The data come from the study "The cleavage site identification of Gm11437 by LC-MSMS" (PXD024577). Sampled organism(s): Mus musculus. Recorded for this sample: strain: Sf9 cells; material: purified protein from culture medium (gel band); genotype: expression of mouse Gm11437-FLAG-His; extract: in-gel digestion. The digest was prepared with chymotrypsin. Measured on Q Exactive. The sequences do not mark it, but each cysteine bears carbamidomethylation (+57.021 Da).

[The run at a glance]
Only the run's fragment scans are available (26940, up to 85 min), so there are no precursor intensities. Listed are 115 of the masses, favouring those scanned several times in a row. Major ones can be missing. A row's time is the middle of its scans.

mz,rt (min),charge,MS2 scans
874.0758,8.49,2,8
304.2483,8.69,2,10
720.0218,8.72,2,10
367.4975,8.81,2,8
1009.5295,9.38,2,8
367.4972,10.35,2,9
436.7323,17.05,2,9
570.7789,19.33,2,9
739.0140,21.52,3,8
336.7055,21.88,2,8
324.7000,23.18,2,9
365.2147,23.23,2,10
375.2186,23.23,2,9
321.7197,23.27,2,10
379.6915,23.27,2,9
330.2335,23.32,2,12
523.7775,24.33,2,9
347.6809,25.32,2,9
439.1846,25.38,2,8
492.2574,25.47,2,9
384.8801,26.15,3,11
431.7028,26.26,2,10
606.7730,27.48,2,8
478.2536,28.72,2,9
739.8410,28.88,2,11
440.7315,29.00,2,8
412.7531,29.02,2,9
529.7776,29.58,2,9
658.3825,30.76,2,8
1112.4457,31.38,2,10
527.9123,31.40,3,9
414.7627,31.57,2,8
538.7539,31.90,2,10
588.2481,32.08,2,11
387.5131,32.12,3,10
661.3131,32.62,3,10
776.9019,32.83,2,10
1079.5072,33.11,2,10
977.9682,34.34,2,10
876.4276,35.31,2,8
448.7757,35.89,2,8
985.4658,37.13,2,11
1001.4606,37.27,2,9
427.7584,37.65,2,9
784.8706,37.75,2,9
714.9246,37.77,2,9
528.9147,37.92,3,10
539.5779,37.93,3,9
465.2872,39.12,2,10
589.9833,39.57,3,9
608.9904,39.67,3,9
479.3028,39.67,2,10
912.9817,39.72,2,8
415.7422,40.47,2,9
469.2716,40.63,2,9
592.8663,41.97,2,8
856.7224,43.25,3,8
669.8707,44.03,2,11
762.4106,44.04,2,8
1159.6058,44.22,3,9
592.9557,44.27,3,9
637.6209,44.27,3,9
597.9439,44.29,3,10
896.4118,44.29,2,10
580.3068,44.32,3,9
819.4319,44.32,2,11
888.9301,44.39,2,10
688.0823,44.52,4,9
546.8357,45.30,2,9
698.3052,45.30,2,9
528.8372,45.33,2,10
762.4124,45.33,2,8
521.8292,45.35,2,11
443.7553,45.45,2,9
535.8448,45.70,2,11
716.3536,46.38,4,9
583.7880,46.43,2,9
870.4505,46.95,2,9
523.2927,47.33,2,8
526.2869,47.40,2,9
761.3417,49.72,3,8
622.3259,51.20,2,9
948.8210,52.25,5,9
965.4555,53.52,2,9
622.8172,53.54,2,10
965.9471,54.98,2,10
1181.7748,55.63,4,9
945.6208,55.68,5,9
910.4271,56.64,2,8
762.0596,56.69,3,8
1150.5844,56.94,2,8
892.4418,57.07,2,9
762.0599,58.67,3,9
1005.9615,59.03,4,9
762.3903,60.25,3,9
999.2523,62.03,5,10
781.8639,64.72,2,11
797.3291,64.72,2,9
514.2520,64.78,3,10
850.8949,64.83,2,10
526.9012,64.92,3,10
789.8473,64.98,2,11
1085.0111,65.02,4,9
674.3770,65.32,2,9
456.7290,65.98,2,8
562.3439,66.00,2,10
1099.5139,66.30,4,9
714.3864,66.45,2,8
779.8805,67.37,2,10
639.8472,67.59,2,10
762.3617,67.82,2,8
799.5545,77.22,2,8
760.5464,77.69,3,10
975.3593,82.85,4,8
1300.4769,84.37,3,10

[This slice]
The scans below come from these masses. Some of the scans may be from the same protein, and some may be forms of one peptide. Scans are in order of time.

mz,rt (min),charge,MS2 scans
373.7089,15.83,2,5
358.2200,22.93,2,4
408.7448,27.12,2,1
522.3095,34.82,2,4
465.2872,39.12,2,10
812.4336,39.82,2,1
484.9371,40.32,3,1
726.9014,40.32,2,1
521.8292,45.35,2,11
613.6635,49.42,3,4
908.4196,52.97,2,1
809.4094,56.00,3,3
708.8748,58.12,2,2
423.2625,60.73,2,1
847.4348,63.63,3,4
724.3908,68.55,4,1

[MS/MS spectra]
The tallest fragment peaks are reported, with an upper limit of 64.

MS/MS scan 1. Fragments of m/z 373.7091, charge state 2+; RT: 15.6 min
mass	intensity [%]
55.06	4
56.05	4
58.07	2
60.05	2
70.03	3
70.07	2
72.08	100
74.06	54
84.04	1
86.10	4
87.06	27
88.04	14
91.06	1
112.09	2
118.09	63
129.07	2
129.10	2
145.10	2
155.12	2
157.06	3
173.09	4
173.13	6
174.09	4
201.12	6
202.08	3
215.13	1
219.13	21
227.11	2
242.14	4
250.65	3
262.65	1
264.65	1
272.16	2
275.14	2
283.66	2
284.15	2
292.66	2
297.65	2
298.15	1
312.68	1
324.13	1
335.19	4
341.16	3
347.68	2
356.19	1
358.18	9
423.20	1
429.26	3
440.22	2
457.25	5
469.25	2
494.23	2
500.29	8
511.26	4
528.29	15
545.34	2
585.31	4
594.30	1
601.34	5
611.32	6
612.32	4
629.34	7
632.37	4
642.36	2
Peptide: NSRVATV [probable]
Peak annotations: 118.09 -> y1, 219.13 -> y2, 545.34 -> y5, 632.37 -> y6, 202.08 -> b2, 358.18 -> b3, 457.25 -> b4, 528.29 -> b5, 264.65 -> b5^2+, 629.34 -> b6, 201.12 -> y2-18, 272.16 -> y3-18, 341.16 -> b3-17, 440.22 -> b4-17, 511.26 -> b5-17, 611.32 -> b6-18, 87.06 -> a1, 174.09 -> a2, 429.26 -> a4, 500.29 -> a5, 601.34 -> a6, 145.10 -> internal-AT-28, 173.09 -> internal-AT, 60.05 -> immonium S, 72.08 -> immonium V, 74.06 -> immonium T, 112.09 -> immonium R-17

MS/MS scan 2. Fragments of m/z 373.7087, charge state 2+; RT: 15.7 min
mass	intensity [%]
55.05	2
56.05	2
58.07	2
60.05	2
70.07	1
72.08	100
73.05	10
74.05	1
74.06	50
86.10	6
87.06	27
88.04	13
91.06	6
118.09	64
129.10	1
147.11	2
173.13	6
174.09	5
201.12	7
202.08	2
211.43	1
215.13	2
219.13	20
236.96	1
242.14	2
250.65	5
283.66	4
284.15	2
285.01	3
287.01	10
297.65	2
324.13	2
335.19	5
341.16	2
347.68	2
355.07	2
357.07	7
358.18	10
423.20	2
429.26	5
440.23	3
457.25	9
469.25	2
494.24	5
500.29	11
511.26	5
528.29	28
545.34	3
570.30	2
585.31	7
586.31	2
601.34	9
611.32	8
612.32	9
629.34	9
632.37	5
Same precursor as scan 1 and at about the same time. Shared peaks include scan 1's b3, b4, b5, b6, y1, y2, y5 and y6.
Peptide: NSRVATV [probable]
Peak annotations: 118.09 -> y1, 219.13 -> y2, 545.34 -> y5, 632.37 -> y6, 202.08 -> b2, 358.18 -> b3, 457.25 -> b4, 528.29 -> b5, 629.34 -> b6, 201.12 -> y2-18, 341.16 -> b3-17, 440.23 -> b4-17, 511.26 -> b5-17, 611.32 -> b6-18, 87.06 -> a1, 174.09 -> a2, 429.26 -> a4, 500.29 -> a5, 601.34 -> a6, 60.05 -> immonium S, 72.08 -> immonium V, 74.06 -> immonium T

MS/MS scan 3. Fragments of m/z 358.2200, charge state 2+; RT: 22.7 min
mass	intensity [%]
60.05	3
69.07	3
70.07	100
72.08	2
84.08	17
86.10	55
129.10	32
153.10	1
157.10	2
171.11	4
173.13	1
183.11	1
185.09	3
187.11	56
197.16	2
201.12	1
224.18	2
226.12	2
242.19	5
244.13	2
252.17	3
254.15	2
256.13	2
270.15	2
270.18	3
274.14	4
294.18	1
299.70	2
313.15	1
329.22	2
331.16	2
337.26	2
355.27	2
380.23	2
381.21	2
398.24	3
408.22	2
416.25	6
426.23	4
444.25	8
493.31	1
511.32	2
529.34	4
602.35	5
Peptide: IKLSSPA [secure]
Peak annotations: 187.11 -> y2, 274.14 -> y3, 602.35 -> y6, 242.19 -> b2, 355.27 -> b3, 529.34 -> b5, 256.13 -> y3-18, 224.18 -> b2-18, 337.26 -> b3-18, 511.32 -> b5-18, 157.10 -> internal-SP-28, 173.13 -> internal-LS-28, 183.11 -> internal-LS-18, 185.09 -> internal-SP, 201.12 -> internal-LS, 329.22 -> internal-KLS, 416.25 -> internal-KLSS, 60.05 -> immonium S, 70.07 -> immonium P, 84.08 -> immonium K-17, 86.10 -> immonium L/I

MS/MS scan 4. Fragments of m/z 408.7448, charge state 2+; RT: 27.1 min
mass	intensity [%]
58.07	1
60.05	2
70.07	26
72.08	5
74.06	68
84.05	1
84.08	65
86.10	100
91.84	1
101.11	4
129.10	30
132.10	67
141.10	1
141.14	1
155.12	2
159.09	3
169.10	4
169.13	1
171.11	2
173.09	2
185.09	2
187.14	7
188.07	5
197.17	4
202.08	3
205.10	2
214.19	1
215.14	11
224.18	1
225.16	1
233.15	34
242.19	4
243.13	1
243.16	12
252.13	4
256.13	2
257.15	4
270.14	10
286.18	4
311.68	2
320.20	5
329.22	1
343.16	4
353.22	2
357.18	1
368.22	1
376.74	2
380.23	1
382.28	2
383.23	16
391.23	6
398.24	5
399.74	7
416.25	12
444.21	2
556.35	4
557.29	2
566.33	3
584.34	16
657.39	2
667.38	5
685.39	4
Peptide: KLSSPATL [secure]
Peak annotations: 132.10 -> y1, 233.15 -> y2, 242.19 -> b2, 329.22 -> b3, 416.25 -> b4, 257.15 -> b5^2+, 584.34 -> b6, 685.39 -> b7, 215.14 -> y2-18, 286.18 -> y3-18, 383.23 -> y4-18, 557.29 -> y6-18, 224.18 -> b2-18, 225.16 -> b2-17, 398.24 -> b4-18, 566.33 -> b6-18, 667.38 -> b7-18, 101.11 -> a1, 214.19 -> a2, 556.35 -> a6, 657.39 -> a7, 399.74 -> precursor-18^2+, 141.10 -> internal-PA-28, 169.10 -> internal-PA, 173.09 -> internal-AT, 185.09 -> internal-SP, 252.13 -> internal-PAT-18, 256.13 -> internal-SPA, 270.14 -> internal-PAT, 343.16 -> internal-SSPA, 357.18 -> internal-SPAT, 60.05 -> immonium S, 70.07 -> immonium P, 74.06 -> immonium T, 84.08 -> immonium K-17, 86.10 -> immonium L/I

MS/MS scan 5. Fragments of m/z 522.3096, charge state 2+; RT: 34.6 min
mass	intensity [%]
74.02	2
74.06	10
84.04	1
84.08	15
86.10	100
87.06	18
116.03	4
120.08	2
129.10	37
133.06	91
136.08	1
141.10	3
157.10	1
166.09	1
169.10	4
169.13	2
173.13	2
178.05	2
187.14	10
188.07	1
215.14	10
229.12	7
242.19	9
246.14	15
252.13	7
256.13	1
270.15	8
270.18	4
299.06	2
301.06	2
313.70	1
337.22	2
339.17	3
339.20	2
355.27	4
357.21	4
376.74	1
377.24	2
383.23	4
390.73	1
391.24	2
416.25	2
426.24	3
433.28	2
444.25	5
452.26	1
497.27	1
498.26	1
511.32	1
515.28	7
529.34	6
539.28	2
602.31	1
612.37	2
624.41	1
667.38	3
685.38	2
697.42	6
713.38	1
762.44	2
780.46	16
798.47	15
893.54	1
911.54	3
Relative to scan 3, this peptide measures about 328.18 Da heavier. Recurring here: scan 3's b2, b3 and b5. Moved by the same mass: scan 3's y2 to 515.28 (y5 here), y3 to 602.31 (y6 here).
Peptide: IKLSSPATLN [secure]
Peak annotations: 133.06 -> y1, 246.14 -> y2, 515.28 -> y5, 602.31 -> y6, 242.19 -> b2, 355.27 -> b3, 529.34 -> b5, 313.70 -> b6^2+, 697.42 -> b7, 798.47 -> b8, 116.03 -> y1-17, 229.12 -> y2-17, 497.27 -> y5-18, 498.26 -> y5-17, 511.32 -> b5-18, 780.46 -> b8-18, 390.73 -> b8-18^2+, 893.54 -> b9-18, 141.10 -> internal-PA-28, 169.10 -> internal-PA, 187.14 -> internal-TL-28, 215.14 -> internal-TL, 252.13 -> internal-PAT-18, 256.13 -> internal-SPA, 270.15 -> internal-PAT, 383.23 -> internal-PATL, 416.25 -> internal-KLSS, 74.06 -> immonium T, 84.08 -> immonium K-17, 86.10 -> immonium L/I, 87.06 -> immonium N

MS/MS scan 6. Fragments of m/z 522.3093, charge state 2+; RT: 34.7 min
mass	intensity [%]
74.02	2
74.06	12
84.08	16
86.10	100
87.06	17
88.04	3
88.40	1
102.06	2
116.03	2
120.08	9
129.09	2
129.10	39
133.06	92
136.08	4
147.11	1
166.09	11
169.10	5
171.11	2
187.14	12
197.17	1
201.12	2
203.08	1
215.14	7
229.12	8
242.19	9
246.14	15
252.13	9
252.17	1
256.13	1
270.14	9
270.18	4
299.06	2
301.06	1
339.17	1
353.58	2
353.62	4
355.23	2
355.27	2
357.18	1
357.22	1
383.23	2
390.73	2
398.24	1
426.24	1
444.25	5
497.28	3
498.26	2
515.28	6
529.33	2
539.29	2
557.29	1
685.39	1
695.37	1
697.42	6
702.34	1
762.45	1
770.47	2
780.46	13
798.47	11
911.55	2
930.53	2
The same precursor as scan 5 and at about the same time. The peaks in common include that scan's b2, b3, b5, b7, b8, y1, y2 and y5.
Peptide: IKLSSPATLN [secure]
Peak annotations: 133.06 -> y1, 246.14 -> y2, 515.28 -> y5, 930.53 -> y9, 242.19 -> b2, 355.27 -> b3, 529.33 -> b5, 697.42 -> b7, 798.47 -> b8, 911.55 -> b9, 116.03 -> y1-17, 229.12 -> y2-17, 497.28 -> y5-18, 498.26 -> y5-17, 780.46 -> b8-18, 390.73 -> b8-18^2+, 770.47 -> a8, 169.10 -> internal-PA, 187.14 -> internal-TL-28, 201.12 -> internal-LS, 215.14 -> internal-TL, 252.13 -> internal-PAT-18, 256.13 -> internal-SPA, 270.14 -> internal-PAT, 357.18 -> internal-SPAT, 383.23 -> internal-PATL, 74.06 -> immonium T, 84.08 -> immonium K-17, 86.10 -> immonium L/I, 87.06 -> immonium N

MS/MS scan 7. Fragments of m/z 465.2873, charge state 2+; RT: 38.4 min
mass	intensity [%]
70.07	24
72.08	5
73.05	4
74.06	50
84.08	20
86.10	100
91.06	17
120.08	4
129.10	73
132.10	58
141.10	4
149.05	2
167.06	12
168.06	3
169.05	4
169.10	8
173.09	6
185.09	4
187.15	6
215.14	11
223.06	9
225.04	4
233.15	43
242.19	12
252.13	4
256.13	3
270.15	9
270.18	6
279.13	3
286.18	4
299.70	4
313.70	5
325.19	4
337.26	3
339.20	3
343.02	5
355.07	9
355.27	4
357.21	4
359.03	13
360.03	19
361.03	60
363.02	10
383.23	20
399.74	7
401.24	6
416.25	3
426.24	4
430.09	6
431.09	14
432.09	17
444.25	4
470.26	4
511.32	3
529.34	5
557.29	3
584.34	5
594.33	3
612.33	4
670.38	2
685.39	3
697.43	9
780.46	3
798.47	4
Compared with scan 4, the neutral mass is about 113.09 Da heavier. Shared peaks include that scan's y1 and y2. Shifted by that mass, divided by the ion's charge: scan 4's b2 to 355.27 (b3 here), b4 to 529.34 (b5 here), b5^2+ to 313.70 (b6^2+ here), b6 to 697.43 (b7 here), b7 to 798.47 (b8 here).
Peptide: IKLSSPATL [secure]
Peak annotations: 132.10 -> y1, 233.15 -> y2, 401.24 -> y4, 242.19 -> b2, 355.27 -> b3, 529.34 -> b5, 313.70 -> b6^2+, 697.43 -> b7, 798.47 -> b8, 399.74 -> b8^2+, 215.14 -> y2-18, 286.18 -> y3-18, 383.23 -> y4-18, 470.26 -> y5-18, 557.29 -> y6-18, 670.38 -> y7-18, 337.26 -> b3-18, 511.32 -> b5-18, 780.46 -> b8-18, 141.10 -> internal-PA-28, 169.10 -> internal-PA, 173.09 -> internal-AT, 185.09 -> internal-SP, 252.13 -> internal-PAT-18, 256.13 -> internal-SPA, 270.15 -> internal-PAT, 416.25 -> internal-KLSS, 70.07 -> immonium P, 74.06 -> immonium T, 84.08 -> immonium K-17, 86.10 -> immonium L/I

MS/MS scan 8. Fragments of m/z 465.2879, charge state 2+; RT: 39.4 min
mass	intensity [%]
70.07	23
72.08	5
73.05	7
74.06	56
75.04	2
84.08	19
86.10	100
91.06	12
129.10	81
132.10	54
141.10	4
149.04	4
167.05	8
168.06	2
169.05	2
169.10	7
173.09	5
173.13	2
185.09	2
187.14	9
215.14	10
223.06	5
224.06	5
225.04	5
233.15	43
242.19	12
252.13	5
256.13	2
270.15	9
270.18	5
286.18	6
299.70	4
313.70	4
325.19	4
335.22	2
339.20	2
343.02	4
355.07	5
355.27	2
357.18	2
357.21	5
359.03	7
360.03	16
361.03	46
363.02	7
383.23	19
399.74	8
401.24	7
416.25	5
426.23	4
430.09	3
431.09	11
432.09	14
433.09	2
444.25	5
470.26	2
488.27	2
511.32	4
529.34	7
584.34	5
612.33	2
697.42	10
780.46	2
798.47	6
The same precursor as scan 7. The peaks in common include scan 7's b5, b6^2+, b7, b8, b8^2+, y1, y2 and y4.
Peptide: IKLSSPATL [secure]
Peak annotations: 132.10 -> y1, 233.15 -> y2, 401.24 -> y4, 488.27 -> y5, 242.19 -> b2, 355.27 -> b3, 529.34 -> b5, 313.70 -> b6^2+, 697.42 -> b7, 798.47 -> b8, 399.74 -> b8^2+, 215.14 -> y2-18, 286.18 -> y3-18, 383.23 -> y4-18, 470.26 -> y5-18, 511.32 -> b5-18, 780.46 -> b8-18, 141.10 -> internal-PA-28, 169.10 -> internal-PA, 173.09 -> internal-AT, 185.09 -> internal-SP, 252.13 -> internal-PAT-18, 256.13 -> internal-SPA, 270.15 -> internal-PAT, 357.18 -> internal-SPAT, 416.25 -> internal-KLSS, 70.07 -> immonium P, 74.06 -> immonium T, 84.08 -> immonium K-17, 86.10 -> immonium L/I

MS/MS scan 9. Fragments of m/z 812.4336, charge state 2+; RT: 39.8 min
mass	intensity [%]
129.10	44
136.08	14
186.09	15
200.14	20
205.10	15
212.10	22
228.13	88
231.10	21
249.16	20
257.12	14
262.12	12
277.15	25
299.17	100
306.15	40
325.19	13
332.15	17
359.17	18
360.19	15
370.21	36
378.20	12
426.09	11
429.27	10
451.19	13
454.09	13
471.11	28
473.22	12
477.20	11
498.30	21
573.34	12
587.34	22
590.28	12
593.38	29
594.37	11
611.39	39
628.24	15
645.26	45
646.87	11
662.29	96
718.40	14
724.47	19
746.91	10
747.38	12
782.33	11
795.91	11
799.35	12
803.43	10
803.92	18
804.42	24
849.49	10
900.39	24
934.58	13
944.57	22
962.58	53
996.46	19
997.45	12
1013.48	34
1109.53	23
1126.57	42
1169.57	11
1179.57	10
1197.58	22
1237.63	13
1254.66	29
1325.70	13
Peptide: INAAKIITHPNFNGN [secure]
Peak annotations: 451.19 -> y4, 662.29 -> y6, 799.35 -> y7, 900.39 -> y8, 1013.48 -> y9, 1126.57 -> y10, 1254.66 -> y11, 1325.70 -> y12, 228.13 -> b2, 299.17 -> b3, 370.21 -> b4, 498.30 -> b5, 611.39 -> b6, 724.47 -> b7, 962.58 -> b9, 587.34 -> b11^2+, 645.26 -> y6-17, 782.33 -> y7-17, 996.46 -> y9-17, 1109.53 -> y10-17, 1237.63 -> y11-17, 747.38 -> y14-17^2+, 593.38 -> b6-18, 944.57 -> b9-18, 200.14 -> a2, 934.58 -> a9, 803.43 -> precursor-18^2+, 803.92 -> precursor-17^2+, 186.09 -> internal-NA, 212.10 -> internal-PN, 257.12 -> internal-NAA, 262.12 -> internal-NF, 359.17 -> internal-PNF, 473.22 -> internal-PNFN, 804.42 -> precursor-17^2+ isotope

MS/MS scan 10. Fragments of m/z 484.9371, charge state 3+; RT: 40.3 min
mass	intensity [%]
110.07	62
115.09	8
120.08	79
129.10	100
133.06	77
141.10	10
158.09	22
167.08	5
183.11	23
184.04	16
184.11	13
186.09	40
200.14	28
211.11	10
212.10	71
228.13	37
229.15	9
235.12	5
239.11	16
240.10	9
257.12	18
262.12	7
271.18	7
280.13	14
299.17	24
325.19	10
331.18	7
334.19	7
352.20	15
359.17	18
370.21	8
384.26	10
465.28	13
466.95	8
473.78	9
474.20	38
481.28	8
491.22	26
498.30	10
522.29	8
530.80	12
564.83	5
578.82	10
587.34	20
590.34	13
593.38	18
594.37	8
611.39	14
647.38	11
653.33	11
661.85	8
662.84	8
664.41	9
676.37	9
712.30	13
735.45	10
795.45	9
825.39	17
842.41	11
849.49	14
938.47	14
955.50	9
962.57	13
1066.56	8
Compared with scan 9, this peptide measures about 171.06 Da lighter. Shared peaks include scan 9's b2, b3, b4, b5, b6, b9 and b11^2+. Moved by the same mass: that scan's y4 to 280.13 (y2 here), y6 to 491.22 (y4 here), y9 to 842.41 (y7 here), y10 to 955.50 (y8 here).
Peptide: INAAKIITHPNFN [secure]
Peak annotations: 133.06 -> y1, 280.13 -> y2, 491.22 -> y4, 842.41 -> y7, 955.50 -> y8, 228.13 -> b2, 299.17 -> b3, 370.21 -> b4, 498.30 -> b5, 611.39 -> b6, 962.57 -> b9, 587.34 -> b11^2+, 262.12 -> y2-18, 474.20 -> y4-17, 712.30 -> y6-17, 825.39 -> y7-17, 938.47 -> y8-17, 1066.56 -> y9-17, 661.85 -> y12-17^2+, 211.11 -> b2-17, 352.20 -> b4-18, 481.28 -> b5-17, 593.38 -> b6-18, 594.37 -> b6-17, 578.82 -> b11-17^2+, 200.14 -> a2, 271.18 -> a3, 158.09 -> internal-NA-28, 184.11 -> internal-PN-28, 186.09 -> internal-NA, 212.10 -> internal-PN, 235.12 -> internal-HP, 239.11 -> internal-TH, 257.12 -> internal-NAA, 359.17 -> internal-PNF, 384.26 -> internal-AAKI, 465.28 -> internal-IITH, 110.07 -> immonium H, 120.08 -> immonium F

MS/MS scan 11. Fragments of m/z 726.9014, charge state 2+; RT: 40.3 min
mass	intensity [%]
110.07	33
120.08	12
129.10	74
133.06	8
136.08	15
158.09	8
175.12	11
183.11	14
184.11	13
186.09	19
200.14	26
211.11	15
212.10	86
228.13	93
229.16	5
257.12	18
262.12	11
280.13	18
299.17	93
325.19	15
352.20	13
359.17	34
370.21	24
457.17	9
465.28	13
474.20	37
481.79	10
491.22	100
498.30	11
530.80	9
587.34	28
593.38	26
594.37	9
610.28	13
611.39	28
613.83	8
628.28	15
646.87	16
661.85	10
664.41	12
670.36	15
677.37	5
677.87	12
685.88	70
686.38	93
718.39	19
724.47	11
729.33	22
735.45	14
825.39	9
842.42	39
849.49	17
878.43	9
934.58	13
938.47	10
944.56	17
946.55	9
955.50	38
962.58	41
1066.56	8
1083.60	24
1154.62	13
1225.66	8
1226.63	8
Same neutral mass as scan 10, in a different charge state and at about the same time. The peaks in common include scan 10's b6, b9, b11^2+, y1, y2, y4, y7 and y8.
Peptide: INAAKIITHPNFN [secure]
Peak annotations: 133.06 -> y1, 280.13 -> y2, 491.22 -> y4, 628.28 -> y5, 729.33 -> y6, 842.42 -> y7, 955.50 -> y8, 1083.60 -> y9, 1154.62 -> y10, 1225.66 -> y11, 670.36 -> y12^2+, 228.13 -> b2, 299.17 -> b3, 370.21 -> b4, 498.30 -> b5, 611.39 -> b6, 724.47 -> b7, 962.58 -> b9, 481.79 -> b9^2+, 587.34 -> b11^2+, 262.12 -> y2-18, 474.20 -> y4-17, 825.39 -> y7-17, 938.47 -> y8-17, 1066.56 -> y9-17, 661.85 -> y12-17^2+, 211.11 -> b2-17, 352.20 -> b4-18, 593.38 -> b6-18, 594.37 -> b6-17, 944.56 -> b9-18, 200.14 -> a2, 934.58 -> a9, 718.39 -> precursor-17^2+, 158.09 -> internal-NA-28, 184.11 -> internal-PN-28, 186.09 -> internal-NA, 212.10 -> internal-PN, 257.12 -> internal-NAA, 359.17 -> internal-PNF, 465.28 -> internal-IITH, 110.07 -> immonium H, 120.08 -> immonium F

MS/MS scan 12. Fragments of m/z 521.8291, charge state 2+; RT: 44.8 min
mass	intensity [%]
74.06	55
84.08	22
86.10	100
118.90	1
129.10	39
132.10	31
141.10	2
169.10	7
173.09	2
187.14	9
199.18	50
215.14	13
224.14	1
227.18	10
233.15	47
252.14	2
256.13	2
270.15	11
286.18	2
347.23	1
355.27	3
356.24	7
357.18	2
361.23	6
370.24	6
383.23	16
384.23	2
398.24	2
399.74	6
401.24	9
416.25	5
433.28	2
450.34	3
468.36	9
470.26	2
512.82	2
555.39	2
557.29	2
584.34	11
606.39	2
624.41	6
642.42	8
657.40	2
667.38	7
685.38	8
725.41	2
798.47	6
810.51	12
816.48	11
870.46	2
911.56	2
Relative to scan 8, this peptide measures about 113.08 Da heavier. The peaks in common include scan 8's y1, y2 and y4. Moved by the same mass, divided by the ion's charge: that scan's b2 to 355.27 (b3 here), b3 to 468.36 (b4 here), b5 to 642.42 (b6 here), b6^2+ to 370.24 (b7^2+ here), b7 to 810.51 (b8 here).
Peptide: LIKLSSPATL [secure]
Peak annotations: 132.10 -> y1, 233.15 -> y2, 401.24 -> y4, 816.48 -> y8, 227.18 -> b2, 355.27 -> b3, 468.36 -> b4, 555.39 -> b5, 642.42 -> b6, 370.24 -> b7^2+, 810.51 -> b8, 911.56 -> b9, 215.14 -> y2-18, 286.18 -> y3-18, 383.23 -> y4-18, 470.26 -> y5-18, 557.29 -> y6-18, 798.47 -> y8-18, 399.74 -> y8-18^2+, 450.34 -> b4-18, 624.41 -> b6-18, 361.23 -> b7-18^2+, 199.18 -> a2, 512.82 -> precursor-18^2+, 141.10 -> internal-PA-28, 169.10 -> internal-PA, 173.09 -> internal-AT, 252.14 -> internal-PAT-18, 256.13 -> internal-SPA, 270.15 -> internal-PAT, 357.18 -> internal-SPAT, 416.25 -> internal-KLSS, 74.06 -> immonium T, 84.08 -> immonium K-17, 86.10 -> immonium L/I

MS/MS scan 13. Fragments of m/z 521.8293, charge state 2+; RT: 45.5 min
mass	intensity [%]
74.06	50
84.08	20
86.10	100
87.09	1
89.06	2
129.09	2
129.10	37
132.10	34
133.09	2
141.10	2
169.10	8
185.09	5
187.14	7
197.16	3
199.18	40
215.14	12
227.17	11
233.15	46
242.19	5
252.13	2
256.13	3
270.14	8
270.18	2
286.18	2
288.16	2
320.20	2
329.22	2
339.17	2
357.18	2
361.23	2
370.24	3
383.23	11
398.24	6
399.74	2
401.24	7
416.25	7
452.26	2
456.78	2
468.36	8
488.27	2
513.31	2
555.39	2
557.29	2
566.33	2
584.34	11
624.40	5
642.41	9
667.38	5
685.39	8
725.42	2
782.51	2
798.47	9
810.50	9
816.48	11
The same precursor as scan 12. Shared peaks include that scan's b4, b5, b6, b7^2+, y1, y2, y4 and y8.
Peptide: LIKLSSPATL [secure]
Peak annotations: 132.10 -> y1, 233.15 -> y2, 401.24 -> y4, 488.27 -> y5, 816.48 -> y8, 227.17 -> b2, 468.36 -> b4, 555.39 -> b5, 642.41 -> b6, 370.24 -> b7^2+, 215.14 -> y2-18, 286.18 -> y3-18, 383.23 -> y4-18, 557.29 -> y6-18, 798.47 -> y8-18, 399.74 -> y8-18^2+, 624.40 -> b6-18, 361.23 -> b7-18^2+, 199.18 -> a2, 513.31 -> precursor-17^2+, 141.10 -> internal-PA-28, 169.10 -> internal-PA, 185.09 -> internal-SP, 242.19 -> internal-IK, 252.13 -> internal-PAT-18, 256.13 -> internal-SPA, 270.14 -> internal-PAT, 288.16 -> internal-LSS, 329.22 -> internal-KLS, 357.18 -> internal-SPAT, 416.25 -> internal-KLSS, 74.06 -> immonium T, 84.08 -> immonium K-17, 86.10 -> immonium L/I

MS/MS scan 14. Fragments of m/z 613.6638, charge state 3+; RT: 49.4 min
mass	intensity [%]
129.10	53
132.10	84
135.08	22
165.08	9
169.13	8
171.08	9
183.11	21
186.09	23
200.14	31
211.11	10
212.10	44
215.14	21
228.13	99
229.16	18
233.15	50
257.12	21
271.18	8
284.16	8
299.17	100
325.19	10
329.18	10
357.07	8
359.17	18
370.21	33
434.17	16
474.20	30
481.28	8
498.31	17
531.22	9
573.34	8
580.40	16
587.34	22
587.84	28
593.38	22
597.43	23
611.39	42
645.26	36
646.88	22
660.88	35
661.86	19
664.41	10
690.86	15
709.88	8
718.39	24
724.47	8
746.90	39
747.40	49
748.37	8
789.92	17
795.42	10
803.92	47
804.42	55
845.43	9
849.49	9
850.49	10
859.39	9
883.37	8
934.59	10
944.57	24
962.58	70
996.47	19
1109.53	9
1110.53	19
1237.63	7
Compared with scan 9, this peptide measures about 215.12 Da heavier. Recurring here: scan 9's b2, b3, b4, b5, b6, b7, b9 and b11^2+.
Peptide: INAAKIITHPNFN[+0.9840]GNTL [probable]
Peak annotations: 132.10 -> y1, 233.15 -> y2, 228.13 -> b2, 299.17 -> b3, 370.21 -> b4, 498.31 -> b5, 611.39 -> b6, 724.47 -> b7, 962.58 -> b9, 587.34 -> b11^2+, 660.88 -> b12^2+, 718.39 -> b13^2+, 746.90 -> b14^2+, 803.92 -> b15^2+, 215.14 -> y2-18, 329.18 -> y3-18, 859.39 -> y8-18, 211.11 -> b2-17, 481.28 -> b5-17, 593.38 -> b6-18, 944.57 -> b9-18, 709.88 -> b13-17^2+, 200.14 -> a2, 271.18 -> a3, 934.59 -> a9, 186.09 -> internal-NA, 212.10 -> internal-PN, 257.12 -> internal-NAA, 359.17 -> internal-PNF, 434.17 -> internal-NFN[+0.9840]G, 474.20 -> internal-PNFN[+0.9840], 531.22 -> internal-PNFN[+0.9840]G, 645.26 -> internal-PNFN[+0.9840]GN, 587.84 -> b11^2+ isotope, 747.40 -> b14^2+ isotope, 804.42 -> b15^2+ isotope

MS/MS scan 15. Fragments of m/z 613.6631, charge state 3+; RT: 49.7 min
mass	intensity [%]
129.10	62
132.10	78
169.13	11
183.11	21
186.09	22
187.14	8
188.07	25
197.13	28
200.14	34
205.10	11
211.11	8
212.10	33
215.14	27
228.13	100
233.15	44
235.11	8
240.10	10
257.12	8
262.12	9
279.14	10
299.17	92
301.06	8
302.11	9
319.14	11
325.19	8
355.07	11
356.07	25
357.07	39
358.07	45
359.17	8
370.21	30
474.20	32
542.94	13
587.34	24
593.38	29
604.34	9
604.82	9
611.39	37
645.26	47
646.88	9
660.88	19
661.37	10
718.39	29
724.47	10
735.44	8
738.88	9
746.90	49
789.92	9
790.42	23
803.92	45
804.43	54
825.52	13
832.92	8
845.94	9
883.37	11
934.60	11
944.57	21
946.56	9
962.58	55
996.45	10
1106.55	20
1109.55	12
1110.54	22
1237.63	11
The same precursor as scan 14 and at about the same time. The peaks in common include that scan's b9, b11^2+, b12^2+, b13^2+, b14^2+, b15^2+, y1 and y2.
Peptide: INAAKIITHPNFN[+0.9840]GNTL [probable]
Peak annotations: 132.10 -> y1, 233.15 -> y2, 228.13 -> b2, 299.17 -> b3, 370.21 -> b4, 611.39 -> b6, 724.47 -> b7, 825.52 -> b8, 962.58 -> b9, 587.34 -> b11^2+, 660.88 -> b12^2+, 718.39 -> b13^2+, 746.90 -> b14^2+, 803.92 -> b15^2+, 215.14 -> y2-18, 996.45 -> y9-18, 211.11 -> b2-17, 593.38 -> b6-18, 944.57 -> b9-18, 200.14 -> a2, 186.09 -> internal-NA, 212.10 -> internal-PN, 257.12 -> internal-NAA, 262.12 -> internal-NF, 359.17 -> internal-PNF, 474.20 -> internal-PNFN[+0.9840], 645.26 -> internal-PNFN[+0.9840]GN, 804.43 -> b15^2+ isotope

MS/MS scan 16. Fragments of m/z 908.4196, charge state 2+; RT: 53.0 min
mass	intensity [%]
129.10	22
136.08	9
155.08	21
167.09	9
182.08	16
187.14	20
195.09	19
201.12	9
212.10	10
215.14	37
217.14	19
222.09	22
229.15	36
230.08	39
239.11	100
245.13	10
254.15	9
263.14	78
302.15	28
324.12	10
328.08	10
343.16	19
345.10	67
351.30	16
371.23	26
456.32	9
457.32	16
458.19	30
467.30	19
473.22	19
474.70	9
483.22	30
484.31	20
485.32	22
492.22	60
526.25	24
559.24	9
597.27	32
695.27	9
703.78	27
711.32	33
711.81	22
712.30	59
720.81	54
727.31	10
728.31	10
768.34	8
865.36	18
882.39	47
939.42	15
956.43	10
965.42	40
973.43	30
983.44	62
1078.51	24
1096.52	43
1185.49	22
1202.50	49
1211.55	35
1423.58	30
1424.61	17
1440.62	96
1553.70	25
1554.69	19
Peptide: THPNFNGNTLDNDIML [secure]
Peak annotations: 263.14 -> y2, 239.11 -> b2, 711.32 -> b6, 768.34 -> b7, 882.39 -> b8, 983.44 -> b9, 492.22 -> b9^2+, 1096.52 -> b10, 1211.55 -> b11, 1440.62 -> b13, 720.81 -> b13^2+, 1553.70 -> b14, 245.13 -> y2-18, 865.36 -> b8-17, 965.42 -> b9-18, 483.22 -> b9-18^2+, 1078.51 -> b10-18, 1423.58 -> b13-17, 711.81 -> b13-18^2+, 712.30 -> b13-17^2+, 187.14 -> internal-TL-28, 212.10 -> internal-PN, 215.14 -> internal-TL, 230.08 -> internal-DN, 343.16 -> internal-LDN, 345.10 -> internal-DND, 458.19 -> internal-LDND, 473.22 -> internal-PNFN

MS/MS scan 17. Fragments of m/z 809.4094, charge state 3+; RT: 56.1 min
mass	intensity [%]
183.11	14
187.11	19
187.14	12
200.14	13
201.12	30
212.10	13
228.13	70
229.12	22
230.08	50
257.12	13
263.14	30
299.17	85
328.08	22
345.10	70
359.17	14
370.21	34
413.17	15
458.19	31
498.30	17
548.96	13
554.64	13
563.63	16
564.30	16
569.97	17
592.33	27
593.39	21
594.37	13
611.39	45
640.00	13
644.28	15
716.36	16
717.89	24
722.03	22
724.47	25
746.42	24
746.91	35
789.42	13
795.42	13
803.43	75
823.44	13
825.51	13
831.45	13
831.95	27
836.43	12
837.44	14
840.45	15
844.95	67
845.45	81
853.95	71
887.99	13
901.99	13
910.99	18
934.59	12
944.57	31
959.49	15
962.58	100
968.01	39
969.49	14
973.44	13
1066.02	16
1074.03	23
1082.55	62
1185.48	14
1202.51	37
Against scan 9, this peptide measures about 802.35 Da heavier. The peaks in common include that scan's b2, b3, b4, b5, b6, b7 and b9.
Peptide: INAAKIITHPNFNGNTLDNDIM [secure]
Peak annotations: 263.14 -> y2, 228.13 -> b2, 299.17 -> b3, 370.21 -> b4, 498.30 -> b5, 611.39 -> b6, 724.47 -> b7, 825.51 -> b8, 962.58 -> b9, 717.89 -> b13^2+, 803.43 -> b15^2+, 853.95 -> b16^2+, 968.01 -> b18^2+, 1082.55 -> b20^2+, 944.57 -> b9-18, 844.95 -> b16-18^2+, 901.99 -> b17-17^2+, 959.49 -> b18-17^2+, 1074.03 -> b20-17^2+, 200.14 -> a2, 201.12 -> internal-LD-28, 212.10 -> internal-PN, 229.12 -> internal-LD, 230.08 -> internal-DN, 257.12 -> internal-NAA, 345.10 -> internal-DND, 359.17 -> internal-PNF, 458.19 -> internal-LDND, 644.28 -> internal-PNFNGN, 845.45 -> b16-18^2+ isotope

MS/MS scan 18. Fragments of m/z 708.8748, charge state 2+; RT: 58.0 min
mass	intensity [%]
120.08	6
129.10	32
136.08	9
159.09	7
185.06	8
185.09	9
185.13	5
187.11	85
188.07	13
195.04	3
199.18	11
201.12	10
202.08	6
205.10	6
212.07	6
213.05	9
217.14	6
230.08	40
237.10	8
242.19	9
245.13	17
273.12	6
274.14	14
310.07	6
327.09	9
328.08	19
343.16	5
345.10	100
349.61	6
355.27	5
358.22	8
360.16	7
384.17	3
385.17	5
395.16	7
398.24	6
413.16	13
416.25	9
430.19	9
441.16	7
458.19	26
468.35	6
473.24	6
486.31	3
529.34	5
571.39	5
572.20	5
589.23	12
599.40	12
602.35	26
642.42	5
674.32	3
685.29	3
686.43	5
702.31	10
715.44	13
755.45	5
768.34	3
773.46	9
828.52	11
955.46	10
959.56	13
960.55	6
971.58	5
Against scan 3, this peptide measures about 701.31 Da heavier. The peaks in common include scan 3's y2, y3 and y6.
Peptide: DNDIMLIKLSSPA [secure]
Peak annotations: 187.11 -> y2, 274.14 -> y3, 602.35 -> y6, 715.44 -> y7, 828.52 -> y8, 959.56 -> y9, 230.08 -> b2, 345.10 -> b3, 458.19 -> b4, 589.23 -> b5, 702.31 -> b6, 343.16 -> y4-18, 212.07 -> b2-18, 213.05 -> b2-17, 327.09 -> b3-18, 328.08 -> b3-17, 441.16 -> b4-17, 572.20 -> b5-17, 685.29 -> b6-17, 202.08 -> a2, 430.19 -> a4, 674.32 -> a6, 185.09 -> internal-SP, 201.12 -> internal-LS, 217.14 -> internal-IM-28, 242.19 -> internal-IK, 245.13 -> internal-IM, 355.27 -> internal-LIK, 358.22 -> internal-IML, 360.16 -> internal-DIM, 416.25 -> internal-KLSS, 468.35 -> internal-LIKL, 473.24 -> internal-DIML, 486.31 -> internal-MLIK

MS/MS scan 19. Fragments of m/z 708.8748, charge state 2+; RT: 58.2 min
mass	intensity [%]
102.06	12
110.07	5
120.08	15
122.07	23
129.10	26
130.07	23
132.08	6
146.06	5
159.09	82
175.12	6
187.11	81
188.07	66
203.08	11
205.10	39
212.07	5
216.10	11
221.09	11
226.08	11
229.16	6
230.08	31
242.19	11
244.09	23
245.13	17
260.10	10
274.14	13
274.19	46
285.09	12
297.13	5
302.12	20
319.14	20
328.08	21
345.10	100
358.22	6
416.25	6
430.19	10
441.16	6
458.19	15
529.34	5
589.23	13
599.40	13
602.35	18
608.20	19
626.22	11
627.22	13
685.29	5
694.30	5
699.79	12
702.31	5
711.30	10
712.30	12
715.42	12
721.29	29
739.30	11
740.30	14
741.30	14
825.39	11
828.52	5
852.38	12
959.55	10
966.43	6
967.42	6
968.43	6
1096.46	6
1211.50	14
Same precursor as scan 18 and at about the same time. Recurring here: scan 18's b5, b6, y2, y3, y6, y7, y8 and y9.
Peptide: DNDIMLIKLSSPA [secure]
Peak annotations: 187.11 -> y2, 274.14 -> y3, 602.35 -> y6, 715.42 -> y7, 358.22 -> y7^2+, 828.52 -> y8, 959.55 -> y9, 230.08 -> b2, 345.10 -> b3, 458.19 -> b4, 589.23 -> b5, 702.31 -> b6, 212.07 -> b2-18, 328.08 -> b3-17, 441.16 -> b4-17, 685.29 -> b6-17, 430.19 -> a4, 416.25 -> internal-KLSS

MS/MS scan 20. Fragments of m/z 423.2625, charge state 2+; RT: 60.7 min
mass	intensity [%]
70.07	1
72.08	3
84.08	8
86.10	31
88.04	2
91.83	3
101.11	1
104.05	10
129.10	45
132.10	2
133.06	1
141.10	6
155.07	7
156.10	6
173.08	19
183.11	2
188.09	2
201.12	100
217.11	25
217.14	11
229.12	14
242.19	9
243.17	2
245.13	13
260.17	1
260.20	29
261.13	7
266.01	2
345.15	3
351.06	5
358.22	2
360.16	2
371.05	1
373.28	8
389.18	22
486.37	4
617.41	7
Peptide: DIMLIKL [probable]
Peak annotations: 132.10 -> y1, 260.20 -> y2, 373.28 -> y3, 617.41 -> y5, 229.12 -> b2, 360.16 -> b3, 242.19 -> y2-18, 243.17 -> y2-17, 88.04 -> a1, 201.12 -> a2, 217.14 -> internal-IM-28, 245.13 -> internal-IM, 358.22 -> internal-IML, 84.08 -> immonium K-17, 86.10 -> immonium L/I, 101.11 -> immonium K, 104.05 -> immonium M

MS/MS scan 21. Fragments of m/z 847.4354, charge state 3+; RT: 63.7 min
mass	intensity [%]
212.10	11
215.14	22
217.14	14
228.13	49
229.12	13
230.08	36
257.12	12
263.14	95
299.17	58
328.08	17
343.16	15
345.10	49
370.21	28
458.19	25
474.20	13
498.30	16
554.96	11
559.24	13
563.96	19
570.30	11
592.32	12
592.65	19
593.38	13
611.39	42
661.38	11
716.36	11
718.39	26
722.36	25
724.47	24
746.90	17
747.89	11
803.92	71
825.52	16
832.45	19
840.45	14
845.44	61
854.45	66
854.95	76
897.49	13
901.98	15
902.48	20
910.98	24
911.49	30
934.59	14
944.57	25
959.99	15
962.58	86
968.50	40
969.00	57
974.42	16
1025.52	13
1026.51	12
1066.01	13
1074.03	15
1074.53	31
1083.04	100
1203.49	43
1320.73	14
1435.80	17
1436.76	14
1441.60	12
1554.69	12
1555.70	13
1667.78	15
Against scan 14, this peptide measures about 701.31 Da heavier. The peaks in common include that scan's b4, b5, b6, b7, b9, b13^2+, b14^2+ and b15^2+.
Peptide: INAAKIITHPNFN[+0.9840]GNTLDNDIML [probable]; or INAAKIITHPN[+0.9840]FNGNTLDNDIML [outside chance]
Peak annotations (top candidate): 263.14 -> y2, 228.13 -> b2, 299.17 -> b3, 370.21 -> b4, 498.30 -> b5, 611.39 -> b6, 724.47 -> b7, 825.52 -> b8, 962.58 -> b9, 1320.73 -> b12, 718.39 -> b13^2+, 746.90 -> b14^2+, 803.92 -> b15^2+, 854.45 -> b16^2+, 910.98 -> b17^2+, 968.50 -> b18^2+, 1025.52 -> b19^2+, 1083.04 -> b20^2+, 593.38 -> b6-18, 944.57 -> b9-18, 845.44 -> b16-18^2+, 901.98 -> b17-18^2+, 902.48 -> b17-17^2+, 959.99 -> b18-17^2+, 1074.03 -> b20-18^2+, 1074.53 -> b20-17^2+, 934.59 -> a9, 212.10 -> internal-PN, 215.14 -> internal-IT, 229.12 -> internal-LD, 230.08 -> internal-DN, 257.12 -> internal-NAA, 343.16 -> internal-LDN, 345.10 -> internal-DND, 458.19 -> internal-LDND, 474.20 -> internal-PNFN[+0.9840], 854.95 -> b16^2+ isotope, 911.49 -> b17^2+ isotope, 969.00 -> b18^2+ isotope

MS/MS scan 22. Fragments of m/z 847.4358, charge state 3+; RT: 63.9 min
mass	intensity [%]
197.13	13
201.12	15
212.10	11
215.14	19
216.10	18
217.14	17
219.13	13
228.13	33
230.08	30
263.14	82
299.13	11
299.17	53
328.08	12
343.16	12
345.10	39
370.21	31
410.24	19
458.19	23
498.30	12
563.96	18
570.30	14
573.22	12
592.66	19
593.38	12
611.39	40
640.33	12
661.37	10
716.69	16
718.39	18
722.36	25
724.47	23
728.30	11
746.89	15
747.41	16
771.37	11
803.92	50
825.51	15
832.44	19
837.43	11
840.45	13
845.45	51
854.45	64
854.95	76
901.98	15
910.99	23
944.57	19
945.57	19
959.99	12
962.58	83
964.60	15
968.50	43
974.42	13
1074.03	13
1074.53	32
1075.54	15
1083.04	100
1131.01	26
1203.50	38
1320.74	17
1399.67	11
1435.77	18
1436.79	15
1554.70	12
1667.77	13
Same precursor as scan 21 and at about the same time. The peaks in common include that scan's b13^2+, b14^2+, b15^2+, b16^2+, b17^2+, b18^2+, b20^2+ and y2.
Peptide: INAAKIITHPNFN[+0.9840]GNTLDNDIML [favoured]; or INAAKIITHPN[+0.9840]FNGNTLDNDIML [outside chance]
Peak annotations (top candidate): 263.14 -> y2, 228.13 -> b2, 299.17 -> b3, 370.21 -> b4, 498.30 -> b5, 611.39 -> b6, 724.47 -> b7, 825.51 -> b8, 962.58 -> b9, 1320.74 -> b12, 1435.77 -> b13, 718.39 -> b13^2+, 746.89 -> b14^2+, 803.92 -> b15^2+, 854.45 -> b16^2+, 910.99 -> b17^2+, 968.50 -> b18^2+, 1083.04 -> b20^2+, 593.38 -> b6-18, 944.57 -> b9-18, 845.45 -> b16-18^2+, 901.98 -> b17-18^2+, 959.99 -> b18-17^2+, 1074.03 -> b20-18^2+, 1074.53 -> b20-17^2+, 197.13 -> internal-IT-18, 212.10 -> internal-PN, 215.14 -> internal-IT, 216.10 -> internal-NT, 230.08 -> internal-DN, 343.16 -> internal-LDN, 345.10 -> internal-DND, 458.19 -> internal-LDND, 854.95 -> b16^2+ isotope, 945.57 -> b9-18 isotope

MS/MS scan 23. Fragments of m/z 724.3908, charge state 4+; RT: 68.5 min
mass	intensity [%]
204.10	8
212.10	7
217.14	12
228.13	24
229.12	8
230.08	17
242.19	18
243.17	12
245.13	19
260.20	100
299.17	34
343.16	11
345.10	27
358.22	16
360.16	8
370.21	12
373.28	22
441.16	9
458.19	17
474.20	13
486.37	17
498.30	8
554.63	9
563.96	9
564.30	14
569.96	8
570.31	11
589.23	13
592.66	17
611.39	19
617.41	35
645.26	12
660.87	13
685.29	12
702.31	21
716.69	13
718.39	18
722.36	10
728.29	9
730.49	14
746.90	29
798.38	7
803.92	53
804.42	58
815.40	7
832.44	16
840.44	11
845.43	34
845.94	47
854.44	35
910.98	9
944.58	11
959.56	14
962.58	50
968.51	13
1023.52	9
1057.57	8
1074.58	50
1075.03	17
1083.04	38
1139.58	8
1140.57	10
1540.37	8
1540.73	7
Compared with scan 21, this peptide measures about 354.25 Da heavier. Recurring here: scan 21's b9, b13^2+, b14^2+, b15^2+, b16^2+, b17^2+, b18^2+ and b20^2+. Moved by the same mass: that scan's y2 to 617.41 (y5 here).
Peptide: INAAKIITHPNFN[+0.9840]GNTLDNDIMLIKL [probable]
Peak annotations: 260.20 -> y2, 373.28 -> y3, 486.37 -> y4, 617.41 -> y5, 730.49 -> y6, 959.56 -> y8, 1074.58 -> y9, 228.13 -> b2, 299.17 -> b3, 370.21 -> b4, 498.30 -> b5, 611.39 -> b6, 962.58 -> b9, 660.87 -> b12^2+, 718.39 -> b13^2+, 746.90 -> b14^2+, 803.92 -> b15^2+, 854.44 -> b16^2+, 569.96 -> b16^3+, 910.98 -> b17^2+, 968.51 -> b18^2+, 1083.04 -> b20^2+, 722.36 -> b20^3+, 1139.58 -> b21^2+, 242.19 -> y2-18, 243.17 -> y2-17, 1057.57 -> y9-17, 212.10 -> internal-PN, 217.14 -> internal-IM-28, 229.12 -> internal-LD, 230.08 -> internal-DN, 245.13 -> internal-IM, 343.16 -> internal-LDN, 345.10 -> internal-DND, 358.22 -> internal-IML, 360.16 -> internal-DIM, 458.19 -> internal-LDND, 474.20 -> internal-PNFN[+0.9840], 645.26 -> internal-PNFN[+0.9840]GN, 804.42 -> b15^2+ isotope

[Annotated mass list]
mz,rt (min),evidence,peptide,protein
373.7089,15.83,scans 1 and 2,NSRVATV,"Trypsin (P00761) of Sus scrofa, a contaminant"
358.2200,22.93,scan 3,IKLSSPA,"Trypsin (P00761) of Sus scrofa, a contaminant"
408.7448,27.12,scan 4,KLSSPATL,"Trypsin (P00761) of Sus scrofa, a contaminant"
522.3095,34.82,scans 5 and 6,IKLSSPATLN,"Trypsin (P00761) of Sus scrofa, a contaminant"
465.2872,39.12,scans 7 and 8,IKLSSPATL,"Trypsin (P00761) of Sus scrofa, a contaminant"
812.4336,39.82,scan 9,INAAKIITHPNFNGN,"Trypsin (P00761) of Sus scrofa, a contaminant"
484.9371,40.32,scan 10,INAAKIITHPNFN,"Trypsin (P00761) of Sus scrofa, a contaminant"
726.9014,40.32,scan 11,INAAKIITHPNFN,"Trypsin (P00761) of Sus scrofa, a contaminant"
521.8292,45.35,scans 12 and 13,LIKLSSPATL,"Trypsin (P00761) of Sus scrofa, a contaminant"
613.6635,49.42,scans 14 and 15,INAAKIITHPNFN[+0.9840]GNTL,"Trypsin (P00761) of Sus scrofa, a contaminant"
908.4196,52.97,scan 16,THPNFNGNTLDNDIML,"Trypsin (P00761) of Sus scrofa, a contaminant"
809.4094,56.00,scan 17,INAAKIITHPNFNGNTLDNDIM,"Trypsin (P00761) of Sus scrofa, a contaminant"
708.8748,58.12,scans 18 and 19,DNDIMLIKLSSPA,"Trypsin (P00761) of Sus scrofa, a contaminant"
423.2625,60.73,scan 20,DIMLIKL,"Trypsin (P00761) of Sus scrofa (or a close relative), a contaminant"
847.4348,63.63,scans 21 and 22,INAAKIITHPNFN[+0.9840]GNTLDNDIML (site uncertain),"Trypsin (P00761) of Sus scrofa, a contaminant"
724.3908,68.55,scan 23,INAAKIITHPNFN[+0.9840]GNTLDNDIMLIKL,"Trypsin (P00761) of Sus scrofa, a contaminant"

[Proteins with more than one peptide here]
- Scans 1, 2, 3, 4, 5, 6, 7, 8, 9, 10, 11, 12, 13, 14, 15, 16, 17, 18, 19, 20, 21, 22 and 23: 15 peptides of Trypsin (P00761, Sus scrofa), a common contaminant. These scans cover residues 73-111 of its 231 residues. 1 of the peptides could also come from a close relative.